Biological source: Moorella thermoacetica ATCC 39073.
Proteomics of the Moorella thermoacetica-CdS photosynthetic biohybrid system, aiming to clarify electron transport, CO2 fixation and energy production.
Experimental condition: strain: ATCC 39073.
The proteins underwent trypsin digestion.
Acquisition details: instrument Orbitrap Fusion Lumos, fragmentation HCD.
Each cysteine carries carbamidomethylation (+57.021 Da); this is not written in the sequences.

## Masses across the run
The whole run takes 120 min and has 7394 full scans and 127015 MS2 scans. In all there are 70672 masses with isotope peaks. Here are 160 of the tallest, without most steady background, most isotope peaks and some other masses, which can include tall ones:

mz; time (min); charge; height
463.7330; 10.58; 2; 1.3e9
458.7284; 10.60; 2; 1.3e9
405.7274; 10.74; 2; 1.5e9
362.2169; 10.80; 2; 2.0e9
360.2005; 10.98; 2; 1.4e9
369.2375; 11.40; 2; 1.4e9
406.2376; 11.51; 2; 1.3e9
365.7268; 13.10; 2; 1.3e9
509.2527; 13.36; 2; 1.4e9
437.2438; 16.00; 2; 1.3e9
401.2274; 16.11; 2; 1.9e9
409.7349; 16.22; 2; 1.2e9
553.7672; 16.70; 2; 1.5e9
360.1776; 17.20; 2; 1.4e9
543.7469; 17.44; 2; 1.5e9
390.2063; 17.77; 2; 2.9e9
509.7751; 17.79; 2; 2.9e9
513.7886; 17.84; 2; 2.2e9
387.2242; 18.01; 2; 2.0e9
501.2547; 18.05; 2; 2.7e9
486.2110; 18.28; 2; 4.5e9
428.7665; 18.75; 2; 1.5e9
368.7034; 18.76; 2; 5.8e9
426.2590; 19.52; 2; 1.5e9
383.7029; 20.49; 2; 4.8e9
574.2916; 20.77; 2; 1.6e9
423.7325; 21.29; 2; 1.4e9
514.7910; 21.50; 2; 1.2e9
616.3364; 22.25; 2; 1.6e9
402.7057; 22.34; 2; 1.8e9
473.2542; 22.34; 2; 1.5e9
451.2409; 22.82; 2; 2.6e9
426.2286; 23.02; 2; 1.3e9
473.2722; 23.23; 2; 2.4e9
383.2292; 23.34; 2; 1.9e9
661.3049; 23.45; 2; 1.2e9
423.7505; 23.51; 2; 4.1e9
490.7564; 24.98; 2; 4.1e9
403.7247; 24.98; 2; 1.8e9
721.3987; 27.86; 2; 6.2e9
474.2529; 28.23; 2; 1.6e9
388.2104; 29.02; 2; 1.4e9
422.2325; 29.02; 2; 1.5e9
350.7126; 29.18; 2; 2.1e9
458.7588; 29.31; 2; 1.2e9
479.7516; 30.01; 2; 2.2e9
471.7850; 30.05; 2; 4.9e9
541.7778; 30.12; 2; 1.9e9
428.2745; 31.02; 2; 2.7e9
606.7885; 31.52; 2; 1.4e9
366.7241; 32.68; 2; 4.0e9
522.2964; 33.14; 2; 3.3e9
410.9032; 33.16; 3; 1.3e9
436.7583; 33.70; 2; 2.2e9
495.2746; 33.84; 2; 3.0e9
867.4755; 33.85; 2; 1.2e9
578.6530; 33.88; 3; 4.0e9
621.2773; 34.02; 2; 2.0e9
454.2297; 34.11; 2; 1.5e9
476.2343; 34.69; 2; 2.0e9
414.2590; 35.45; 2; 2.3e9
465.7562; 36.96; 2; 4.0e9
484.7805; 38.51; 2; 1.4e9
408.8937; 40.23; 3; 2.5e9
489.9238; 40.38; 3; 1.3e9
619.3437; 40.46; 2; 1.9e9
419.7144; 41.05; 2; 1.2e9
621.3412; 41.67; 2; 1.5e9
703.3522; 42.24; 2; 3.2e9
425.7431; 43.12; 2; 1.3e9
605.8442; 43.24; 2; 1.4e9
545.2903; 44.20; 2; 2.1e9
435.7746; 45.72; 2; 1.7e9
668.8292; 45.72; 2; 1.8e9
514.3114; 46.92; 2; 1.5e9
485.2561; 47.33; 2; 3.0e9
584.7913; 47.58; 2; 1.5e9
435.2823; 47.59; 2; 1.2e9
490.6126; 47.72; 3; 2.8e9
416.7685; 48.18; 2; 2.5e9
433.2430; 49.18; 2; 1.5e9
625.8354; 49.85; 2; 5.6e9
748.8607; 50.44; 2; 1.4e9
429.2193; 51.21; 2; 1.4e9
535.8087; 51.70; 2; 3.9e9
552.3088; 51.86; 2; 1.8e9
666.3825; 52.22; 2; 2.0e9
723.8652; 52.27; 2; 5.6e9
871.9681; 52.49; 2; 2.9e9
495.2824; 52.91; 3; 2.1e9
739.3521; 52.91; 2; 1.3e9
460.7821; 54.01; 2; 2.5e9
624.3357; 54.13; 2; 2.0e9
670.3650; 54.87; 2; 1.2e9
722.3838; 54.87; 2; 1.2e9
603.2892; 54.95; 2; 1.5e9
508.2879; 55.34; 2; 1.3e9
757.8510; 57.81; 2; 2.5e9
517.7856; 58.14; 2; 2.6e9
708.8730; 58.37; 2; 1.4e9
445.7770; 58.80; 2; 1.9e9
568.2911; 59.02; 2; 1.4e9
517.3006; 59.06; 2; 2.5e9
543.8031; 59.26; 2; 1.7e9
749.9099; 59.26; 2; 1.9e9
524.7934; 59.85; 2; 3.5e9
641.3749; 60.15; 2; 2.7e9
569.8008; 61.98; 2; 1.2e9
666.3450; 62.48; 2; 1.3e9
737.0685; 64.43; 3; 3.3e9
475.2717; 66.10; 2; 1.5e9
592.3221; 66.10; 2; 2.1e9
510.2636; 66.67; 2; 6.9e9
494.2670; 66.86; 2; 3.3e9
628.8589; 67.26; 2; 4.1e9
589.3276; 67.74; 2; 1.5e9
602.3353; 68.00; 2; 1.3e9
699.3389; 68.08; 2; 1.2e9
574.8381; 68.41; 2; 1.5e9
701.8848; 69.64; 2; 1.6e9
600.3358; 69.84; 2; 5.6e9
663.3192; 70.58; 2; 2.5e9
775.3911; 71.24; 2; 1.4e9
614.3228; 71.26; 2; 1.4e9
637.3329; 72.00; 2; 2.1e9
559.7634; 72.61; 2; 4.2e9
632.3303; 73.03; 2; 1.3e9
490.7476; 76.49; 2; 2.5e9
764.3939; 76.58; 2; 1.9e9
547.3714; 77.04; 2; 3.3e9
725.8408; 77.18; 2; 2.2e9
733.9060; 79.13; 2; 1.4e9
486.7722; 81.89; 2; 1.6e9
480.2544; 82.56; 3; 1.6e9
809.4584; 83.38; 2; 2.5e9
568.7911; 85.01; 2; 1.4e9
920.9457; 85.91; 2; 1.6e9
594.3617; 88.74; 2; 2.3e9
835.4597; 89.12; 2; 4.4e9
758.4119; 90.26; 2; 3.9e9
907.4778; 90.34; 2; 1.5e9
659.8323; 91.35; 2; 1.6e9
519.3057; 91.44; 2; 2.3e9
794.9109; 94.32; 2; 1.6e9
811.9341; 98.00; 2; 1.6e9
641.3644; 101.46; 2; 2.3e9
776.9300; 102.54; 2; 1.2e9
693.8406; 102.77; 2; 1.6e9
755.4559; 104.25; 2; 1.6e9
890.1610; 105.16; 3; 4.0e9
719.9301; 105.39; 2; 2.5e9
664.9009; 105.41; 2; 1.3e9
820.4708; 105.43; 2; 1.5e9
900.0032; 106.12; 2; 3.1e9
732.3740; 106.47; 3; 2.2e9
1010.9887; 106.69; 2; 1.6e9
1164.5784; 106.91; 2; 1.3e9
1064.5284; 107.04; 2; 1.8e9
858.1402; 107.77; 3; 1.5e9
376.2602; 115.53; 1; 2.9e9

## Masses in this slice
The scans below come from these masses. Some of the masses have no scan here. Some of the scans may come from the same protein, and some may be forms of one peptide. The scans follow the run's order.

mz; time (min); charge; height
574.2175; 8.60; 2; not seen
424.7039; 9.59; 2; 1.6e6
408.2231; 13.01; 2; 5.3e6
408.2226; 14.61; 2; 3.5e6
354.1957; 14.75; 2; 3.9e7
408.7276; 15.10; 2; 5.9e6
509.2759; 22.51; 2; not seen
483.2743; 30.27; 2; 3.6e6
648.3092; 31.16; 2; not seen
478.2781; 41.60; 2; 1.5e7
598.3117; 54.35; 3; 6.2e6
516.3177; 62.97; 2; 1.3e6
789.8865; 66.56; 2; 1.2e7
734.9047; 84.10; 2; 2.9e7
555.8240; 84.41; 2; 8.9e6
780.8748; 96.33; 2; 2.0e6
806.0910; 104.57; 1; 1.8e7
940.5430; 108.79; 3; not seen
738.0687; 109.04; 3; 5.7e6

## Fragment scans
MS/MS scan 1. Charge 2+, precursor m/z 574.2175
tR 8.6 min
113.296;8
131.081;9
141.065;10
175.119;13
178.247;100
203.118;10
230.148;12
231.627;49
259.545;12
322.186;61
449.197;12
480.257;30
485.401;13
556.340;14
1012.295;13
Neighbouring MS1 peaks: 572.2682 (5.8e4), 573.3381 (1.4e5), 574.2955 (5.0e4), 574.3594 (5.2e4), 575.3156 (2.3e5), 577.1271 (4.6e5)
Sequence: unknown

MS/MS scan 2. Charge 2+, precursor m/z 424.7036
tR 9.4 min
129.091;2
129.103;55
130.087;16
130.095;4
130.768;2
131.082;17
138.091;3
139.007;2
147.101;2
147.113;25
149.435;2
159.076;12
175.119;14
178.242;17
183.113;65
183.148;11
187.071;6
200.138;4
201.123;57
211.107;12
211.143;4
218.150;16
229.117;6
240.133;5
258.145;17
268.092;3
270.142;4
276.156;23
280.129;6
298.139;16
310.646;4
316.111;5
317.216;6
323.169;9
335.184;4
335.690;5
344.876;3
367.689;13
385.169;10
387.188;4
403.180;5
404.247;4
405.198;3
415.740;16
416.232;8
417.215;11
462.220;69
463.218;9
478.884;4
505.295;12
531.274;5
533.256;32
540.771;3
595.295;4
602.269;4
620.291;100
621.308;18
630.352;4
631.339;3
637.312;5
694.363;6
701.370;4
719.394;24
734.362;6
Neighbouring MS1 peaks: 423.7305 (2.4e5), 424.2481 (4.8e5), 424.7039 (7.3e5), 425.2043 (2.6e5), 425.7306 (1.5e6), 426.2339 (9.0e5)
Sequence: EVSAGEEK 99%
Source protein: Apolipoprotein A1/A4/E domain protein (Moth_1581, Q2RI52)
Fragment assignments: y1-H2O+ at 129.10, y1-NH3+ at 130.09, internal-SA-CO at 131.08, y1+ at 147.11, internal-SA at 159.08, internal-GE at 187.07, a2+ at 201.12, b2-H2O+ at 211.11, b2+ at 229.12, y2-H2O+ at 258.15, y2+ at 276.16, b3-H2O+ at 298.14, y6++ at 310.65, b4+ at 387.19, y3+ at 405.20, y4+ at 462.22, y5+ at 533.26, y6+ at 620.29

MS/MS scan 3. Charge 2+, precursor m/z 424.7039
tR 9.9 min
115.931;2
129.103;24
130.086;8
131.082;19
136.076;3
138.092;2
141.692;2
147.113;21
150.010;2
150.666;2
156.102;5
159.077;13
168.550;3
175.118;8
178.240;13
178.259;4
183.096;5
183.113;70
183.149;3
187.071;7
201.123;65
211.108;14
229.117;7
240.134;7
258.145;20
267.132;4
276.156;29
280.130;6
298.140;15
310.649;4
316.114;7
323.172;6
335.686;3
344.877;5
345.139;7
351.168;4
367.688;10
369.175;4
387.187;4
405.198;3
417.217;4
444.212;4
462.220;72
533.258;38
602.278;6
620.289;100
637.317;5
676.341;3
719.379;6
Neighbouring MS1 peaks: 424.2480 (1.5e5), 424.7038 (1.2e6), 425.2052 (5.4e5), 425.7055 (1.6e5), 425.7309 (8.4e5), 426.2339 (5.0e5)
The same precursor as scan 2 and at about the same time. Shared peaks include scan 2's b4+, y1+, y2+, y3+, y4+, y5+, y6+ and y6++.
Sequence: EVSAGEEK 99%
Source protein: Apolipoprotein A1/A4/E domain protein (Moth_1581, Q2RI52)
Fragment assignments: y1-H2O+ at 129.10, y1-NH3+ at 130.09, internal-SA-CO at 131.08, y1+ at 147.11, internal-SA at 159.08, internal-GE at 187.07, a2+ at 201.12, b2-H2O+ at 211.11, b2+ at 229.12, y2-H2O+ at 258.15, y5++ at 267.13, y2+ at 276.16, b3-H2O+ at 298.14, y6++ at 310.65, internal-GEE at 316.11, internal-SAGE at 345.14, b4-H2O+ at 369.18, b4+ at 387.19, y3+ at 405.20, b5+ at 444.21, y4+ at 462.22, y5+ at 533.26, y6-H2O+ at 602.28, y6+ at 620.29

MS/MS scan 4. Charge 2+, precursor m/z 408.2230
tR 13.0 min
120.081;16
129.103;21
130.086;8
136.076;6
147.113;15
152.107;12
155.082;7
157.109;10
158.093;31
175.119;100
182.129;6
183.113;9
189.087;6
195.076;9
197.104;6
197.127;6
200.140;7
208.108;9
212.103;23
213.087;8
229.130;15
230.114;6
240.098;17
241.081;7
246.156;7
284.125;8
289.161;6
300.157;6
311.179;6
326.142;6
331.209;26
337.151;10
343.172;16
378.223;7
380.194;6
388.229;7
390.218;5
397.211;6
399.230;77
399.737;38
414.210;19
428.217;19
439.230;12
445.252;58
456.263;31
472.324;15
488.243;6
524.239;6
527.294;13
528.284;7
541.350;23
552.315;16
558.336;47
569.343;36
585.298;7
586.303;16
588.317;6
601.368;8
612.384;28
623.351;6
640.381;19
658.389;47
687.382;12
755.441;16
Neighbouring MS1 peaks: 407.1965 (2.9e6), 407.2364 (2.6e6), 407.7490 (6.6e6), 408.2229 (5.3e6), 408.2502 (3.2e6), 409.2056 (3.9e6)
Sequence: QEINGVR 95%
Source protein: Apolipoprotein A1/A4/E domain protein (Moth_1581, Q2RI52)
Fragment assignments: y1-H2O+ at 157.11, y1-NH3+ at 158.09, y1+ at 175.12, a2+ at 230.11, b2-H2O+ at 240.10, b2-NH3+ at 241.08, y3+ at 331.21, y4+ at 445.25, y5+ at 558.34, y6+ at 687.38
Probable co-eluting peptide: RGELLAR, charge 2, m/z 407.75; its peaks: y2+ at 246.16, b3+ at 343.17, y4+ at 472.32, b5+ at 569.34, y5+ at 601.37, b6+ at 640.38, y6+ at 658.39

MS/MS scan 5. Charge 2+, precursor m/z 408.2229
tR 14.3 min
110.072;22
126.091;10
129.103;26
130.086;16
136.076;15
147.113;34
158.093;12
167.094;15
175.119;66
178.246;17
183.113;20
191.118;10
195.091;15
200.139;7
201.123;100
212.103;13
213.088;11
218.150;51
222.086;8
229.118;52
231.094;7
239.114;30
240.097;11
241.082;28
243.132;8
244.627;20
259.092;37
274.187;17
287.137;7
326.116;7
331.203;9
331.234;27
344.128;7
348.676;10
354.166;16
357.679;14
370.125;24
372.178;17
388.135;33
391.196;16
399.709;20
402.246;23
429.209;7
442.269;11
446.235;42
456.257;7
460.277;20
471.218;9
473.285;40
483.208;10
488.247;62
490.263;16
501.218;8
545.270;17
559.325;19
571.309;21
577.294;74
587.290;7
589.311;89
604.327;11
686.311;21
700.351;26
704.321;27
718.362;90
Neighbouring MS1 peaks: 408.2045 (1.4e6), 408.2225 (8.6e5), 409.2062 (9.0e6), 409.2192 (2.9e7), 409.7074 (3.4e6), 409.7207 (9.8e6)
Sequence: QEVNGLR 25%
Source protein: Apolipoprotein A1/A4/E domain protein (Moth_1581, Q2RI52), if the peptide is right
Fragment assignments: y1-NH3+ at 158.09, y1+ at 175.12, b2-H2O+ at 240.10, b2-NH3+ at 241.08, precursor-NH3++ at 399.71, b4+ at 471.22

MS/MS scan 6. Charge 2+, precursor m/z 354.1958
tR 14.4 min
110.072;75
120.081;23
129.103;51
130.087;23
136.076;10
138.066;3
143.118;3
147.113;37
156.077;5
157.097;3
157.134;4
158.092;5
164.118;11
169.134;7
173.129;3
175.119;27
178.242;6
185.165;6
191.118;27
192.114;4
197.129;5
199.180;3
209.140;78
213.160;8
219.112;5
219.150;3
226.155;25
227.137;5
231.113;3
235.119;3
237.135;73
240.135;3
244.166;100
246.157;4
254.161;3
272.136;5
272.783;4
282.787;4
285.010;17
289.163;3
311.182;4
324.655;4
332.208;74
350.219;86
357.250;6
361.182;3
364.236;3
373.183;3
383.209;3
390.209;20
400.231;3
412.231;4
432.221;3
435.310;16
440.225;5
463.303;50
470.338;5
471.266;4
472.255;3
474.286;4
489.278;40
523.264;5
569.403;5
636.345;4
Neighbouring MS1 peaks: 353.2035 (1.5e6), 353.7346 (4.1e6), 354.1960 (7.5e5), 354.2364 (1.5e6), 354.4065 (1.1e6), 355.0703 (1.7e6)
Sequence: none found

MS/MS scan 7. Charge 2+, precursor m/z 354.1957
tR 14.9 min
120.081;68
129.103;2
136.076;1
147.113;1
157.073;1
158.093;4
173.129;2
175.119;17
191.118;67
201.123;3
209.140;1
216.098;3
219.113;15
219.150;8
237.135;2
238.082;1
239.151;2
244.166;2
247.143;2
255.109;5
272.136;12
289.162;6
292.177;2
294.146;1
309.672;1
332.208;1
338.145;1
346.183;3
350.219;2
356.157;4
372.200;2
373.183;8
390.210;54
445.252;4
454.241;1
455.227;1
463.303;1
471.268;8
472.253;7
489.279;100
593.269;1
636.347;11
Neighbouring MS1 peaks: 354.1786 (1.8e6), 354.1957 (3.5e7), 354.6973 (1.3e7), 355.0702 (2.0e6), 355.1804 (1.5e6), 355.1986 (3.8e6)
Sequence: AFGSGLR 25%
Source protein: Cobalt transport protein (Moth_1457, Q2RIH2), if the peptide is right
Fragment assignments: immonium F at 120.08, y1-NH3+ at 158.09, y1+ at 175.12, a2+ at 191.12, b2+ at 219.11, y6-H2O++ at 309.67, y5-H2O+ at 471.27, y5-NH3+ at 472.25, y5+ at 489.28, y6+ at 636.35

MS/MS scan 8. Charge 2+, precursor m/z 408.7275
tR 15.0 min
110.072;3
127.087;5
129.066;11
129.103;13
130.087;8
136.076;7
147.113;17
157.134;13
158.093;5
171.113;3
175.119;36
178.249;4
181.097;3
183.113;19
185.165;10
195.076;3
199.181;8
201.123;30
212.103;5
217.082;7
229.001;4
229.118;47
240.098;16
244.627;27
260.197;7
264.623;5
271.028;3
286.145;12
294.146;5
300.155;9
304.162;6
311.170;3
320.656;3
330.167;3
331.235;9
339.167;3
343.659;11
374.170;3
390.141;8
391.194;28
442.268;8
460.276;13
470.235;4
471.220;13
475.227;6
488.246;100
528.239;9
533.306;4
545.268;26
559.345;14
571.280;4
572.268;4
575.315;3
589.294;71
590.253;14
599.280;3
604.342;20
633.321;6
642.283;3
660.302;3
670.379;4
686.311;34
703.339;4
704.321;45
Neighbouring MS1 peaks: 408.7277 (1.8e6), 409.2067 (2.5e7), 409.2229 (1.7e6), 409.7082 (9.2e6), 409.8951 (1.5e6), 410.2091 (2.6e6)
Sequence: EQVEAIK 90%
Fragment assignments: y1-H2O+ at 129.10, y1-NH3+ at 130.09, y1+ at 147.11, b2-H2O+ at 240.10, y2+ at 260.20, y3+ at 331.24, b3-H2O+ at 339.17, y4-H2O+ at 442.27, y4+ at 460.28, y5+ at 559.35, y6-NH3+ at 670.38

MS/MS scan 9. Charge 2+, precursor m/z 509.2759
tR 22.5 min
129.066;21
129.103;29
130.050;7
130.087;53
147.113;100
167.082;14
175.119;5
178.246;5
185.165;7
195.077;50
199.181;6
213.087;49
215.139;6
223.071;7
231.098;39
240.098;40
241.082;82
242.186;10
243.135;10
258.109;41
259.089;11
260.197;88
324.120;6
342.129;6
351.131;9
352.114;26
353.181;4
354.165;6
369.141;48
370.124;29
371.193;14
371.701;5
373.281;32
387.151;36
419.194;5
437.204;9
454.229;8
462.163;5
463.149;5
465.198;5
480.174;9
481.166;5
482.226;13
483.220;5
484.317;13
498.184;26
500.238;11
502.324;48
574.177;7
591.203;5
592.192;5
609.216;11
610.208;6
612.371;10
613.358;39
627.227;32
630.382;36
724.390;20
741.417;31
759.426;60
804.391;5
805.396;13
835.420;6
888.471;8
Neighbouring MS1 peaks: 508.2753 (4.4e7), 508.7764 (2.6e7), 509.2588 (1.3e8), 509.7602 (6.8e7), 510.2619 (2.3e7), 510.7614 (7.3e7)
Sequence: QELKDDIR at M+1 75%
Source protein: Apolipoprotein A1/A4/E domain protein (Moth_1581, Q2RI52), if the peptide is right
Fragment assignments: y1+ at 175.12, b2-H2O+ at 240.10, b2-NH3+ at 241.08, b2+ at 258.11, b3-H2O+ at 353.18, b3-NH3+ at 354.17, b3+ at 371.19, y7+ at 888.47

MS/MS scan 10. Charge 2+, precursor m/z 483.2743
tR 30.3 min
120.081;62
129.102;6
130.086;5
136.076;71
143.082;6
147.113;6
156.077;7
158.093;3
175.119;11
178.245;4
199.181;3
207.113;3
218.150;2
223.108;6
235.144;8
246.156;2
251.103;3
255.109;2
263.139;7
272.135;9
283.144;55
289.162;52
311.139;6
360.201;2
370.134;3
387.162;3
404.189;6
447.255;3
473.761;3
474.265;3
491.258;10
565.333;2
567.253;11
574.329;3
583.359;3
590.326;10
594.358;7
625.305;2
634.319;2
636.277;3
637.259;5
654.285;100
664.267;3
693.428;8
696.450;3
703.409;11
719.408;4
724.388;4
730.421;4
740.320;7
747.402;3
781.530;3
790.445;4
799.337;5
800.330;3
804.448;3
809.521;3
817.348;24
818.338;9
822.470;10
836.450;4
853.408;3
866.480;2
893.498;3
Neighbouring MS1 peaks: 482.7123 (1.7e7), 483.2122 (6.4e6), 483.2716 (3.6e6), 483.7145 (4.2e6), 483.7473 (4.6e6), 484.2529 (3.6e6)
Sequence: VYLVGGTTR 99%
Source protein: Polynucleotide adenylyltransferase region (Moth_1363, Q2RIR3)
Fragment assignments: immonium Y at 136.08, y1-NH3+ at 158.09, y1+ at 175.12, a2+ at 235.14, b2+ at 263.14, precursor-H2O++ at 474.27, y5+ at 491.26, y6+ at 590.33, y7+ at 703.41, y8+ at 866.48
Probable co-eluting peptide: FYSYDNR, charge 2, m/z 482.71; its peaks: y2+ at 289.16, b2+ at 311.14, y3+ at 404.19, y4+ at 567.25, y5+ at 654.29, y6+ at 817.35

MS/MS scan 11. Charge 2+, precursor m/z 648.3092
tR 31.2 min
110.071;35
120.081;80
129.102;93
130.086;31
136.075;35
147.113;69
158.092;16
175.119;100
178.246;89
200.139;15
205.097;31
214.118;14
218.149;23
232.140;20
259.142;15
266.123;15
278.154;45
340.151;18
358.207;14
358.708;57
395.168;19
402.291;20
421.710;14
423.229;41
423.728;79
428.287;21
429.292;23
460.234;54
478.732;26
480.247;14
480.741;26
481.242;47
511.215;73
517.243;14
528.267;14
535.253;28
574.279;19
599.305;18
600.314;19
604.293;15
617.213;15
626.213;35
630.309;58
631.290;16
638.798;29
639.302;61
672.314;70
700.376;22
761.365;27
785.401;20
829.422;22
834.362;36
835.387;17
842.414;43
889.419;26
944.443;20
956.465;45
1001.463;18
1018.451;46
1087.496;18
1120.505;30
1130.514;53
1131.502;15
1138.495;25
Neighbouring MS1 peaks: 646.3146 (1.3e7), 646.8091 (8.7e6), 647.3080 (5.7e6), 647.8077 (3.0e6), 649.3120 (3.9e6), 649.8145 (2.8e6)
Sequence: [-17.0265]-QEVNGLHQEMK 99%
Source protein: Apolipoprotein A1/A4/E domain protein (Moth_1581, Q2RI52)
Fragment assignments: immonium H at 110.07, y1-H2O+ at 129.10, y1-NH3+ at 130.09, y1+ at 147.11, y2+ at 278.15, b3+ at 340.15, internal-HQE at 395.17, y7++ at 421.71, y8++ at 478.73, b5+ at 511.22, y4-H2O+ at 517.24, y9++ at 528.27, y4+ at 535.25, precursor-H2O++ at 639.30, y5+ at 672.31, b7+ at 761.37, y6+ at 785.40, y7+ at 842.41, b8+ at 889.42, y8+ at 956.47, b9+ at 1018.45, b10-H2O+ at 1131.50

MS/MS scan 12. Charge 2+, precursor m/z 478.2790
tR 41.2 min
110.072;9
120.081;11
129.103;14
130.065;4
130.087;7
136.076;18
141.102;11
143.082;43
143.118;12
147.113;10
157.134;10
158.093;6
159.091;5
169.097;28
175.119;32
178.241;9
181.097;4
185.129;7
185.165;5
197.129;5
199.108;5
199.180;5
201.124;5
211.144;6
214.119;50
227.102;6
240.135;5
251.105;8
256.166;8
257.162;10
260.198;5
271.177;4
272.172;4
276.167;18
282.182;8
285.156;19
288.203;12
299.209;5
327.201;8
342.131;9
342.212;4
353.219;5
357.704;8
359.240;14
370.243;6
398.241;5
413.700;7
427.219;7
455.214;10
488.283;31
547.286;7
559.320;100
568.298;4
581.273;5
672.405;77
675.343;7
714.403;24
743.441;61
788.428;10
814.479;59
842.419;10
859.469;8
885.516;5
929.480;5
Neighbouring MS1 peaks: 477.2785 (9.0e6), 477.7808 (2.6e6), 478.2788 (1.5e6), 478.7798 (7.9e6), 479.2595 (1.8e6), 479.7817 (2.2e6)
Sequence: AAVPEDIIK 70%
Source protein: Apolipoprotein A1/A4/E domain protein (Moth_1581, Q2RI52), if the peptide is right
Fragment assignments: y1-H2O+ at 129.10, y1-NH3+ at 130.09, b2+ at 143.08, y1+ at 147.11, y2+ at 260.20, y6++ at 357.70, y7-H2O++ at 398.24, y6+ at 714.40
Probable co-eluting peptide: AAAALAEALR, charge 2, m/z 478.78; its peaks: y1+ at 175.12, b3+ at 214.12, b4+ at 285.16, y2+ at 288.20, y3+ at 359.24, y4+ at 488.28, y5+ at 559.32, y6+ at 672.41, y7+ at 743.44, y8+ at 814.48, y9+ at 885.52

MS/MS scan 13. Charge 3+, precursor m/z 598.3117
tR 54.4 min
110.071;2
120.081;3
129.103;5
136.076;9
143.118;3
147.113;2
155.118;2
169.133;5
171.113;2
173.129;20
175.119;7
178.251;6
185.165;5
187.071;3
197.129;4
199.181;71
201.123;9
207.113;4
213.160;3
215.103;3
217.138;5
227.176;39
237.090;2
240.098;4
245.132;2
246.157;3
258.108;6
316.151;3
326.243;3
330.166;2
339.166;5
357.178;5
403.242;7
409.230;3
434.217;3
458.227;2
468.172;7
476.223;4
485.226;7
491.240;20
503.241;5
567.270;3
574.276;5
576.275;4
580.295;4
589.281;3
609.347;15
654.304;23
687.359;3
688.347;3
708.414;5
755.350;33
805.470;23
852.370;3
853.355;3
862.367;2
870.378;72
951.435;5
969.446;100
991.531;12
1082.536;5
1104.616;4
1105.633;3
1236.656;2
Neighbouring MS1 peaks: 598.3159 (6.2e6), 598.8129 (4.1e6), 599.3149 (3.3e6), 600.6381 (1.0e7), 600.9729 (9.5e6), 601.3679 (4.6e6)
Sequence: no confident match
Part of the spectrum fits: LIVDTYGGMAR, charge 2, m/z 598.31; its peaks: y1+ at 175.12, b2+ at 227.18, y2+ at 246.16, b3+ at 326.24, y4+ at 434.22, y5+ at 491.24, y6+ at 654.30, y7+ at 755.35, y8+ at 870.38, y9+ at 969.45, y10+ at 1082.54

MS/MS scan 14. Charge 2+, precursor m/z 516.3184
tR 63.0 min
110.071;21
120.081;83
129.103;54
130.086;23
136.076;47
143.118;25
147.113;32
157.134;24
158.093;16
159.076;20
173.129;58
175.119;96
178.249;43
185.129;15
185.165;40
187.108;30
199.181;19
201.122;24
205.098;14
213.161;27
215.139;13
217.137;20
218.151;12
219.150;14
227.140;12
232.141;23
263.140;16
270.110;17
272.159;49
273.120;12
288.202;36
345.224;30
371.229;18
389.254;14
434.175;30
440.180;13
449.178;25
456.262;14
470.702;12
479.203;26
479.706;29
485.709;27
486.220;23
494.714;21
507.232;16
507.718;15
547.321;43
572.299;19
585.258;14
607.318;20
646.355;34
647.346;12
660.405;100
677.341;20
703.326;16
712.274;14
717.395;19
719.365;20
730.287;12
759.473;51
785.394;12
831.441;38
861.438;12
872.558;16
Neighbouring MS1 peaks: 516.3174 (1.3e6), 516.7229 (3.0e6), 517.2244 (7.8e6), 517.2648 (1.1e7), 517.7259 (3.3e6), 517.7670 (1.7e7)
Sequence: SALVLSLATR at M+1 99%
Source protein: Cobalt transport protein (Moth_1457, Q2RIH2)
Fragment assignments: y1-NH3+ at 158.09, b2+ at 159.08, y1+ at 175.12, b3+ at 272.16, b4+ at 371.23, y5+ at 547.32, y6+ at 660.41, y7+ at 759.47, y8+ at 872.56

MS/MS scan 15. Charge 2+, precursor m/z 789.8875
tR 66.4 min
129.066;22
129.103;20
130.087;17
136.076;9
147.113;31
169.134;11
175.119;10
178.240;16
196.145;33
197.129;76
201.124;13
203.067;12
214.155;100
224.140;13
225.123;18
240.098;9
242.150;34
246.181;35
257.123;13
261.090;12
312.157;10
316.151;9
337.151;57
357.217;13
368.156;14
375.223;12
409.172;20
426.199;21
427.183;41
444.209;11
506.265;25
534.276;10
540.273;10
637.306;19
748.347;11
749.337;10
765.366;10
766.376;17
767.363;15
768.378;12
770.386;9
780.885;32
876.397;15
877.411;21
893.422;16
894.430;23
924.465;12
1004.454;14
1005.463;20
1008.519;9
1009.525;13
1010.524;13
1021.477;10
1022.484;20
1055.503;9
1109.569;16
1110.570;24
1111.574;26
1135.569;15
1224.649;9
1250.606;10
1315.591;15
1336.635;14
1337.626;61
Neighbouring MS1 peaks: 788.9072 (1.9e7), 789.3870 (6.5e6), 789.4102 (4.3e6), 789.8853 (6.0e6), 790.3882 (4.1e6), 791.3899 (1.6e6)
Sequence: QISDLQQQMMEVK at M+1 99%
Source protein: Apolipoprotein A1/A4/E domain protein (Moth_1581, Q2RI52)
Fragment assignments: y1-H2O+ at 129.10, y1-NH3+ at 130.09, y1+ at 147.11, internal-IS at 201.12, internal-SD at 203.07, a2+ at 214.16, b2-H2O+ at 224.14, b2-NH3+ at 225.12, b2+ at 242.15, y2+ at 246.18, internal-QQ at 257.12, internal-ME at 261.09, b3-NH3+ at 312.16, internal-ISD at 316.15, y3-H2O+ at 357.22, y3+ at 375.22, b4-H2O+ at 426.20, b4-NH3+ at 427.18, b4+ at 444.21, y4+ at 506.27, y5+ at 637.31, y6+ at 765.37, y6+ M+1 at 766.38, y7-NH3+ at 876.40, y7+ at 893.42, y7+ M+1 at 894.43, y8-NH3+ at 1004.45, y8-NH3+ M+1 at 1005.46, y8+ at 1021.48, y8+ M+1 at 1022.48, y11+ at 1336.64

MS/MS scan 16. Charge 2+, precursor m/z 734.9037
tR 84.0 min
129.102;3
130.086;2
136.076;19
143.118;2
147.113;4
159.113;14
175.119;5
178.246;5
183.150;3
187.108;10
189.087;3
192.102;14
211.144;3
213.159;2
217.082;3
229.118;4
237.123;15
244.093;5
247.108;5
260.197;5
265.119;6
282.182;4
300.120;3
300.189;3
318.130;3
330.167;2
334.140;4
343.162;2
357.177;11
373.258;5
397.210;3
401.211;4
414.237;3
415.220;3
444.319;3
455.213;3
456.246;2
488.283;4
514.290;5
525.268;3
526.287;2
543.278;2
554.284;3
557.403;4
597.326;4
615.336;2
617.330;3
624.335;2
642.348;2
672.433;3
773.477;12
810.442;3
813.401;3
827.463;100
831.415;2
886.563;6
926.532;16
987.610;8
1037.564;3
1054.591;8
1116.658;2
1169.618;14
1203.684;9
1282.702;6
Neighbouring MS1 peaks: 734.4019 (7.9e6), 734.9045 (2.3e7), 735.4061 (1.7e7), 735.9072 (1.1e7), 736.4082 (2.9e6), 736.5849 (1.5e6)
Sequence: YTSETITDLAILK at M+1 90%
Source protein: Glycerol operon regulatory protein (Moth_1180, Q2RJ95)
Fragment assignments: y1-H2O+ at 129.10, y1-NH3+ at 130.09, immonium Y at 136.08, y1+ at 147.11, a2+ at 237.12, b2-H2O+ at 247.11, y2+ at 260.20, b2+ at 265.12, internal-TSE-H2O at 300.12, internal-TSE at 318.13, internal-ITD at 330.17, b3-H2O+ at 334.14, y4+ at 444.32, y5+ at 557.40, y6+ at 672.43, y7+ at 773.48, y8+ at 886.56, y9+ at 987.61, y10+ at 1116.66, y11+ at 1203.68

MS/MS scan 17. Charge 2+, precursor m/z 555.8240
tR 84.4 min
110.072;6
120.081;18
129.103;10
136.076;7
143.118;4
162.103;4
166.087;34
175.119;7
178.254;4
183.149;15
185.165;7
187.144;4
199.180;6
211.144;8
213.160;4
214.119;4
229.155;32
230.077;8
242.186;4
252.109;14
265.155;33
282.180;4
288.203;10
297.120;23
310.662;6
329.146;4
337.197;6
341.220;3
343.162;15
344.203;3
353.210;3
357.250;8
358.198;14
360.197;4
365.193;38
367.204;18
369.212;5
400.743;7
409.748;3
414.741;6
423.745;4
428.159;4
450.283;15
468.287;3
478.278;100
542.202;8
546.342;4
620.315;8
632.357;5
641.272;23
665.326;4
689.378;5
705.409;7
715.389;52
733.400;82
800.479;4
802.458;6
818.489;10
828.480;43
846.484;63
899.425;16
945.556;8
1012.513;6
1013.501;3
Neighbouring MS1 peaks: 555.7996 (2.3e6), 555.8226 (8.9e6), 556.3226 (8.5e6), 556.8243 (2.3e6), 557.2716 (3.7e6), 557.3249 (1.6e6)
Sequence: unknown

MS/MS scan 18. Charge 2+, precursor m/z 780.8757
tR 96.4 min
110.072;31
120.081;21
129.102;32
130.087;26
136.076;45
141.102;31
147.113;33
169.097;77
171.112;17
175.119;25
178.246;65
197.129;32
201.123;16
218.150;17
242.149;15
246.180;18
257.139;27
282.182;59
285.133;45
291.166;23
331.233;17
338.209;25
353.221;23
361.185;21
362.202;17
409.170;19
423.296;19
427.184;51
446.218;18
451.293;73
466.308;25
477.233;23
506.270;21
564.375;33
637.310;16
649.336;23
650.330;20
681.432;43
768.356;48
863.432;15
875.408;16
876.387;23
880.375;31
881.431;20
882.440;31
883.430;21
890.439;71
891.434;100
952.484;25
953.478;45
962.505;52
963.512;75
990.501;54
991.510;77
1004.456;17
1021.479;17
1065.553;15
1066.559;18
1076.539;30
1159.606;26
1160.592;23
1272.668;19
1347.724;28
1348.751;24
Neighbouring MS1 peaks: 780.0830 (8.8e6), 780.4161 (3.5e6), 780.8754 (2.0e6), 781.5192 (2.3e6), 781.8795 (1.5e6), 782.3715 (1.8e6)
Sequence: [-17.0265]-QISDLQQQMMEVK 90%
Source protein: Apolipoprotein A1/A4/E domain protein (Moth_1581, Q2RI52)
Fragment assignments: y1-H2O+ at 129.10, y1-NH3+ at 130.09, y1+ at 147.11, a2+ at 197.13, y2+ at 246.18, b4-H2O+ at 409.17, b4+ at 427.18, y4+ at 506.27, y5+ at 637.31, y7-H2O+ at 875.41, y7-NH3+ at 876.39, y8-NH3+ at 1004.46, y8+ at 1021.48
Probable co-eluting peptide: RTYVEGQGVPALIAIYQDASGK, charge 3, m/z 779.41; its peaks: y3+ at 291.17, y4+ at 362.20, y5+ at 477.23, b5+ at 649.34, y7+ at 768.36, b8+ at 891.43, b9+ at 990.50, y10+ at 1065.55

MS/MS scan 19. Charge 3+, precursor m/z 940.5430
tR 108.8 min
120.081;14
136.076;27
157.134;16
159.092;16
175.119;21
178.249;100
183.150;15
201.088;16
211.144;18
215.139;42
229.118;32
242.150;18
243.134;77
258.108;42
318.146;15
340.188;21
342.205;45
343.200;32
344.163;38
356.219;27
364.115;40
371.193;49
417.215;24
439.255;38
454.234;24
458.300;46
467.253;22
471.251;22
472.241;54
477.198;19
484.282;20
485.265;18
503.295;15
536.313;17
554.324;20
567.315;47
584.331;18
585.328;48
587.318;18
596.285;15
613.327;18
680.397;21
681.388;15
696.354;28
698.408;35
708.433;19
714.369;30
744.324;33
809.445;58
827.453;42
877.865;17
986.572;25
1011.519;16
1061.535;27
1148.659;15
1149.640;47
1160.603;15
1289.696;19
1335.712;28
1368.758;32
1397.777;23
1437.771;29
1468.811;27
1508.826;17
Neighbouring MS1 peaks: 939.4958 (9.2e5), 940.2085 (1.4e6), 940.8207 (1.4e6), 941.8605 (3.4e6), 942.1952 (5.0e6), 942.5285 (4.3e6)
Sequence: no peptide assigned

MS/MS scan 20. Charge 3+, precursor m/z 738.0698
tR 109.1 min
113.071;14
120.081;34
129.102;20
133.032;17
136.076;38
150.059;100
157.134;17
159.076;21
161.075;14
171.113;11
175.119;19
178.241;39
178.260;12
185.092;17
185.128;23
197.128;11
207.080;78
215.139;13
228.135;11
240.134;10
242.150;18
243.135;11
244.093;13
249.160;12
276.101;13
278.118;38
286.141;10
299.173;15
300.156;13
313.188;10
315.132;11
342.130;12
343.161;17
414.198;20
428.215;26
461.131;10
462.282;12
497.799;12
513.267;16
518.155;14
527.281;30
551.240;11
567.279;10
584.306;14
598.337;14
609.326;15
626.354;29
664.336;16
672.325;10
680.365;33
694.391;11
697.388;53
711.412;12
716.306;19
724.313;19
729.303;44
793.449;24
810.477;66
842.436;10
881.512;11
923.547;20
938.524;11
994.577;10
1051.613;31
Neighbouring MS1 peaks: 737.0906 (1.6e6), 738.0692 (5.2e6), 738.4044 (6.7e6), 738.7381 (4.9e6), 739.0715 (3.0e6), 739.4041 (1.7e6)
Sequence: no peptide assigned

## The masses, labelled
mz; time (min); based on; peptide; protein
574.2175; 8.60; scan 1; unassigned; -
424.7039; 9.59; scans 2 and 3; EVSAGEEK; Apolipoprotein A1/A4/E domain protein (Q2RI52)
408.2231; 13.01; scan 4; QEINGVR; Apolipoprotein A1/A4/E domain protein (Q2RI52)
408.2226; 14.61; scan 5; QEVNGLR (only a guess); Apolipoprotein A1/A4/E domain protein (Q2RI52), if the peptide is right
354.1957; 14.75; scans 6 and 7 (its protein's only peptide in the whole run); AFGSGLR (only a guess); Cobalt transport protein (Q2RIH2), if the peptide is right (rests on one peptide)
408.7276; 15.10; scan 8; EQVEAIK; -
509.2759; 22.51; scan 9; QELKDDIR at M+1 (uncertain); Apolipoprotein A1/A4/E domain protein (Q2RI52), if the peptide is right
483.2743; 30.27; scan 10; VYLVGGTTR; Polynucleotide adenylyltransferase region (Q2RIR3)
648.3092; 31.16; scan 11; [-17.0265]-QEVNGLHQEMK; Apolipoprotein A1/A4/E domain protein (Q2RI52)
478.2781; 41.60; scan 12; AAVPEDIIK (uncertain); Apolipoprotein A1/A4/E domain protein (Q2RI52), if the peptide is right
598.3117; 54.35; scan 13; unassigned; -
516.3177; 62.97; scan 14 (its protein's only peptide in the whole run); SALVLSLATR at M+1; Cobalt transport protein (Q2RIH2) (rests on one peptide)
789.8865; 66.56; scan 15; QISDLQQQMMEVK at M+1; Apolipoprotein A1/A4/E domain protein (Q2RI52)
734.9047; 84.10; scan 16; YTSETITDLAILK at M+1; Glycerol operon regulatory protein (Q2RJ95)
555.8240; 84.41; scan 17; unassigned; -
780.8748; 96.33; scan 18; [-17.0265]-QISDLQQQMMEVK; Apolipoprotein A1/A4/E domain protein (Q2RI52)
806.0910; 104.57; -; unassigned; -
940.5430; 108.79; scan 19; unassigned; -
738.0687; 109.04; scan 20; unassigned; -

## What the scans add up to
- Scans 2, 3, 4, 11, 15 and 18: 4 peptides of Apolipoprotein A1/A4/E domain protein (Moth_1581, Q2RI52). These scans cover residues 18-25, 48-60, 69-79 and 102-108 of its 164 residues. Scans 5, 9 and 12 may belong here too.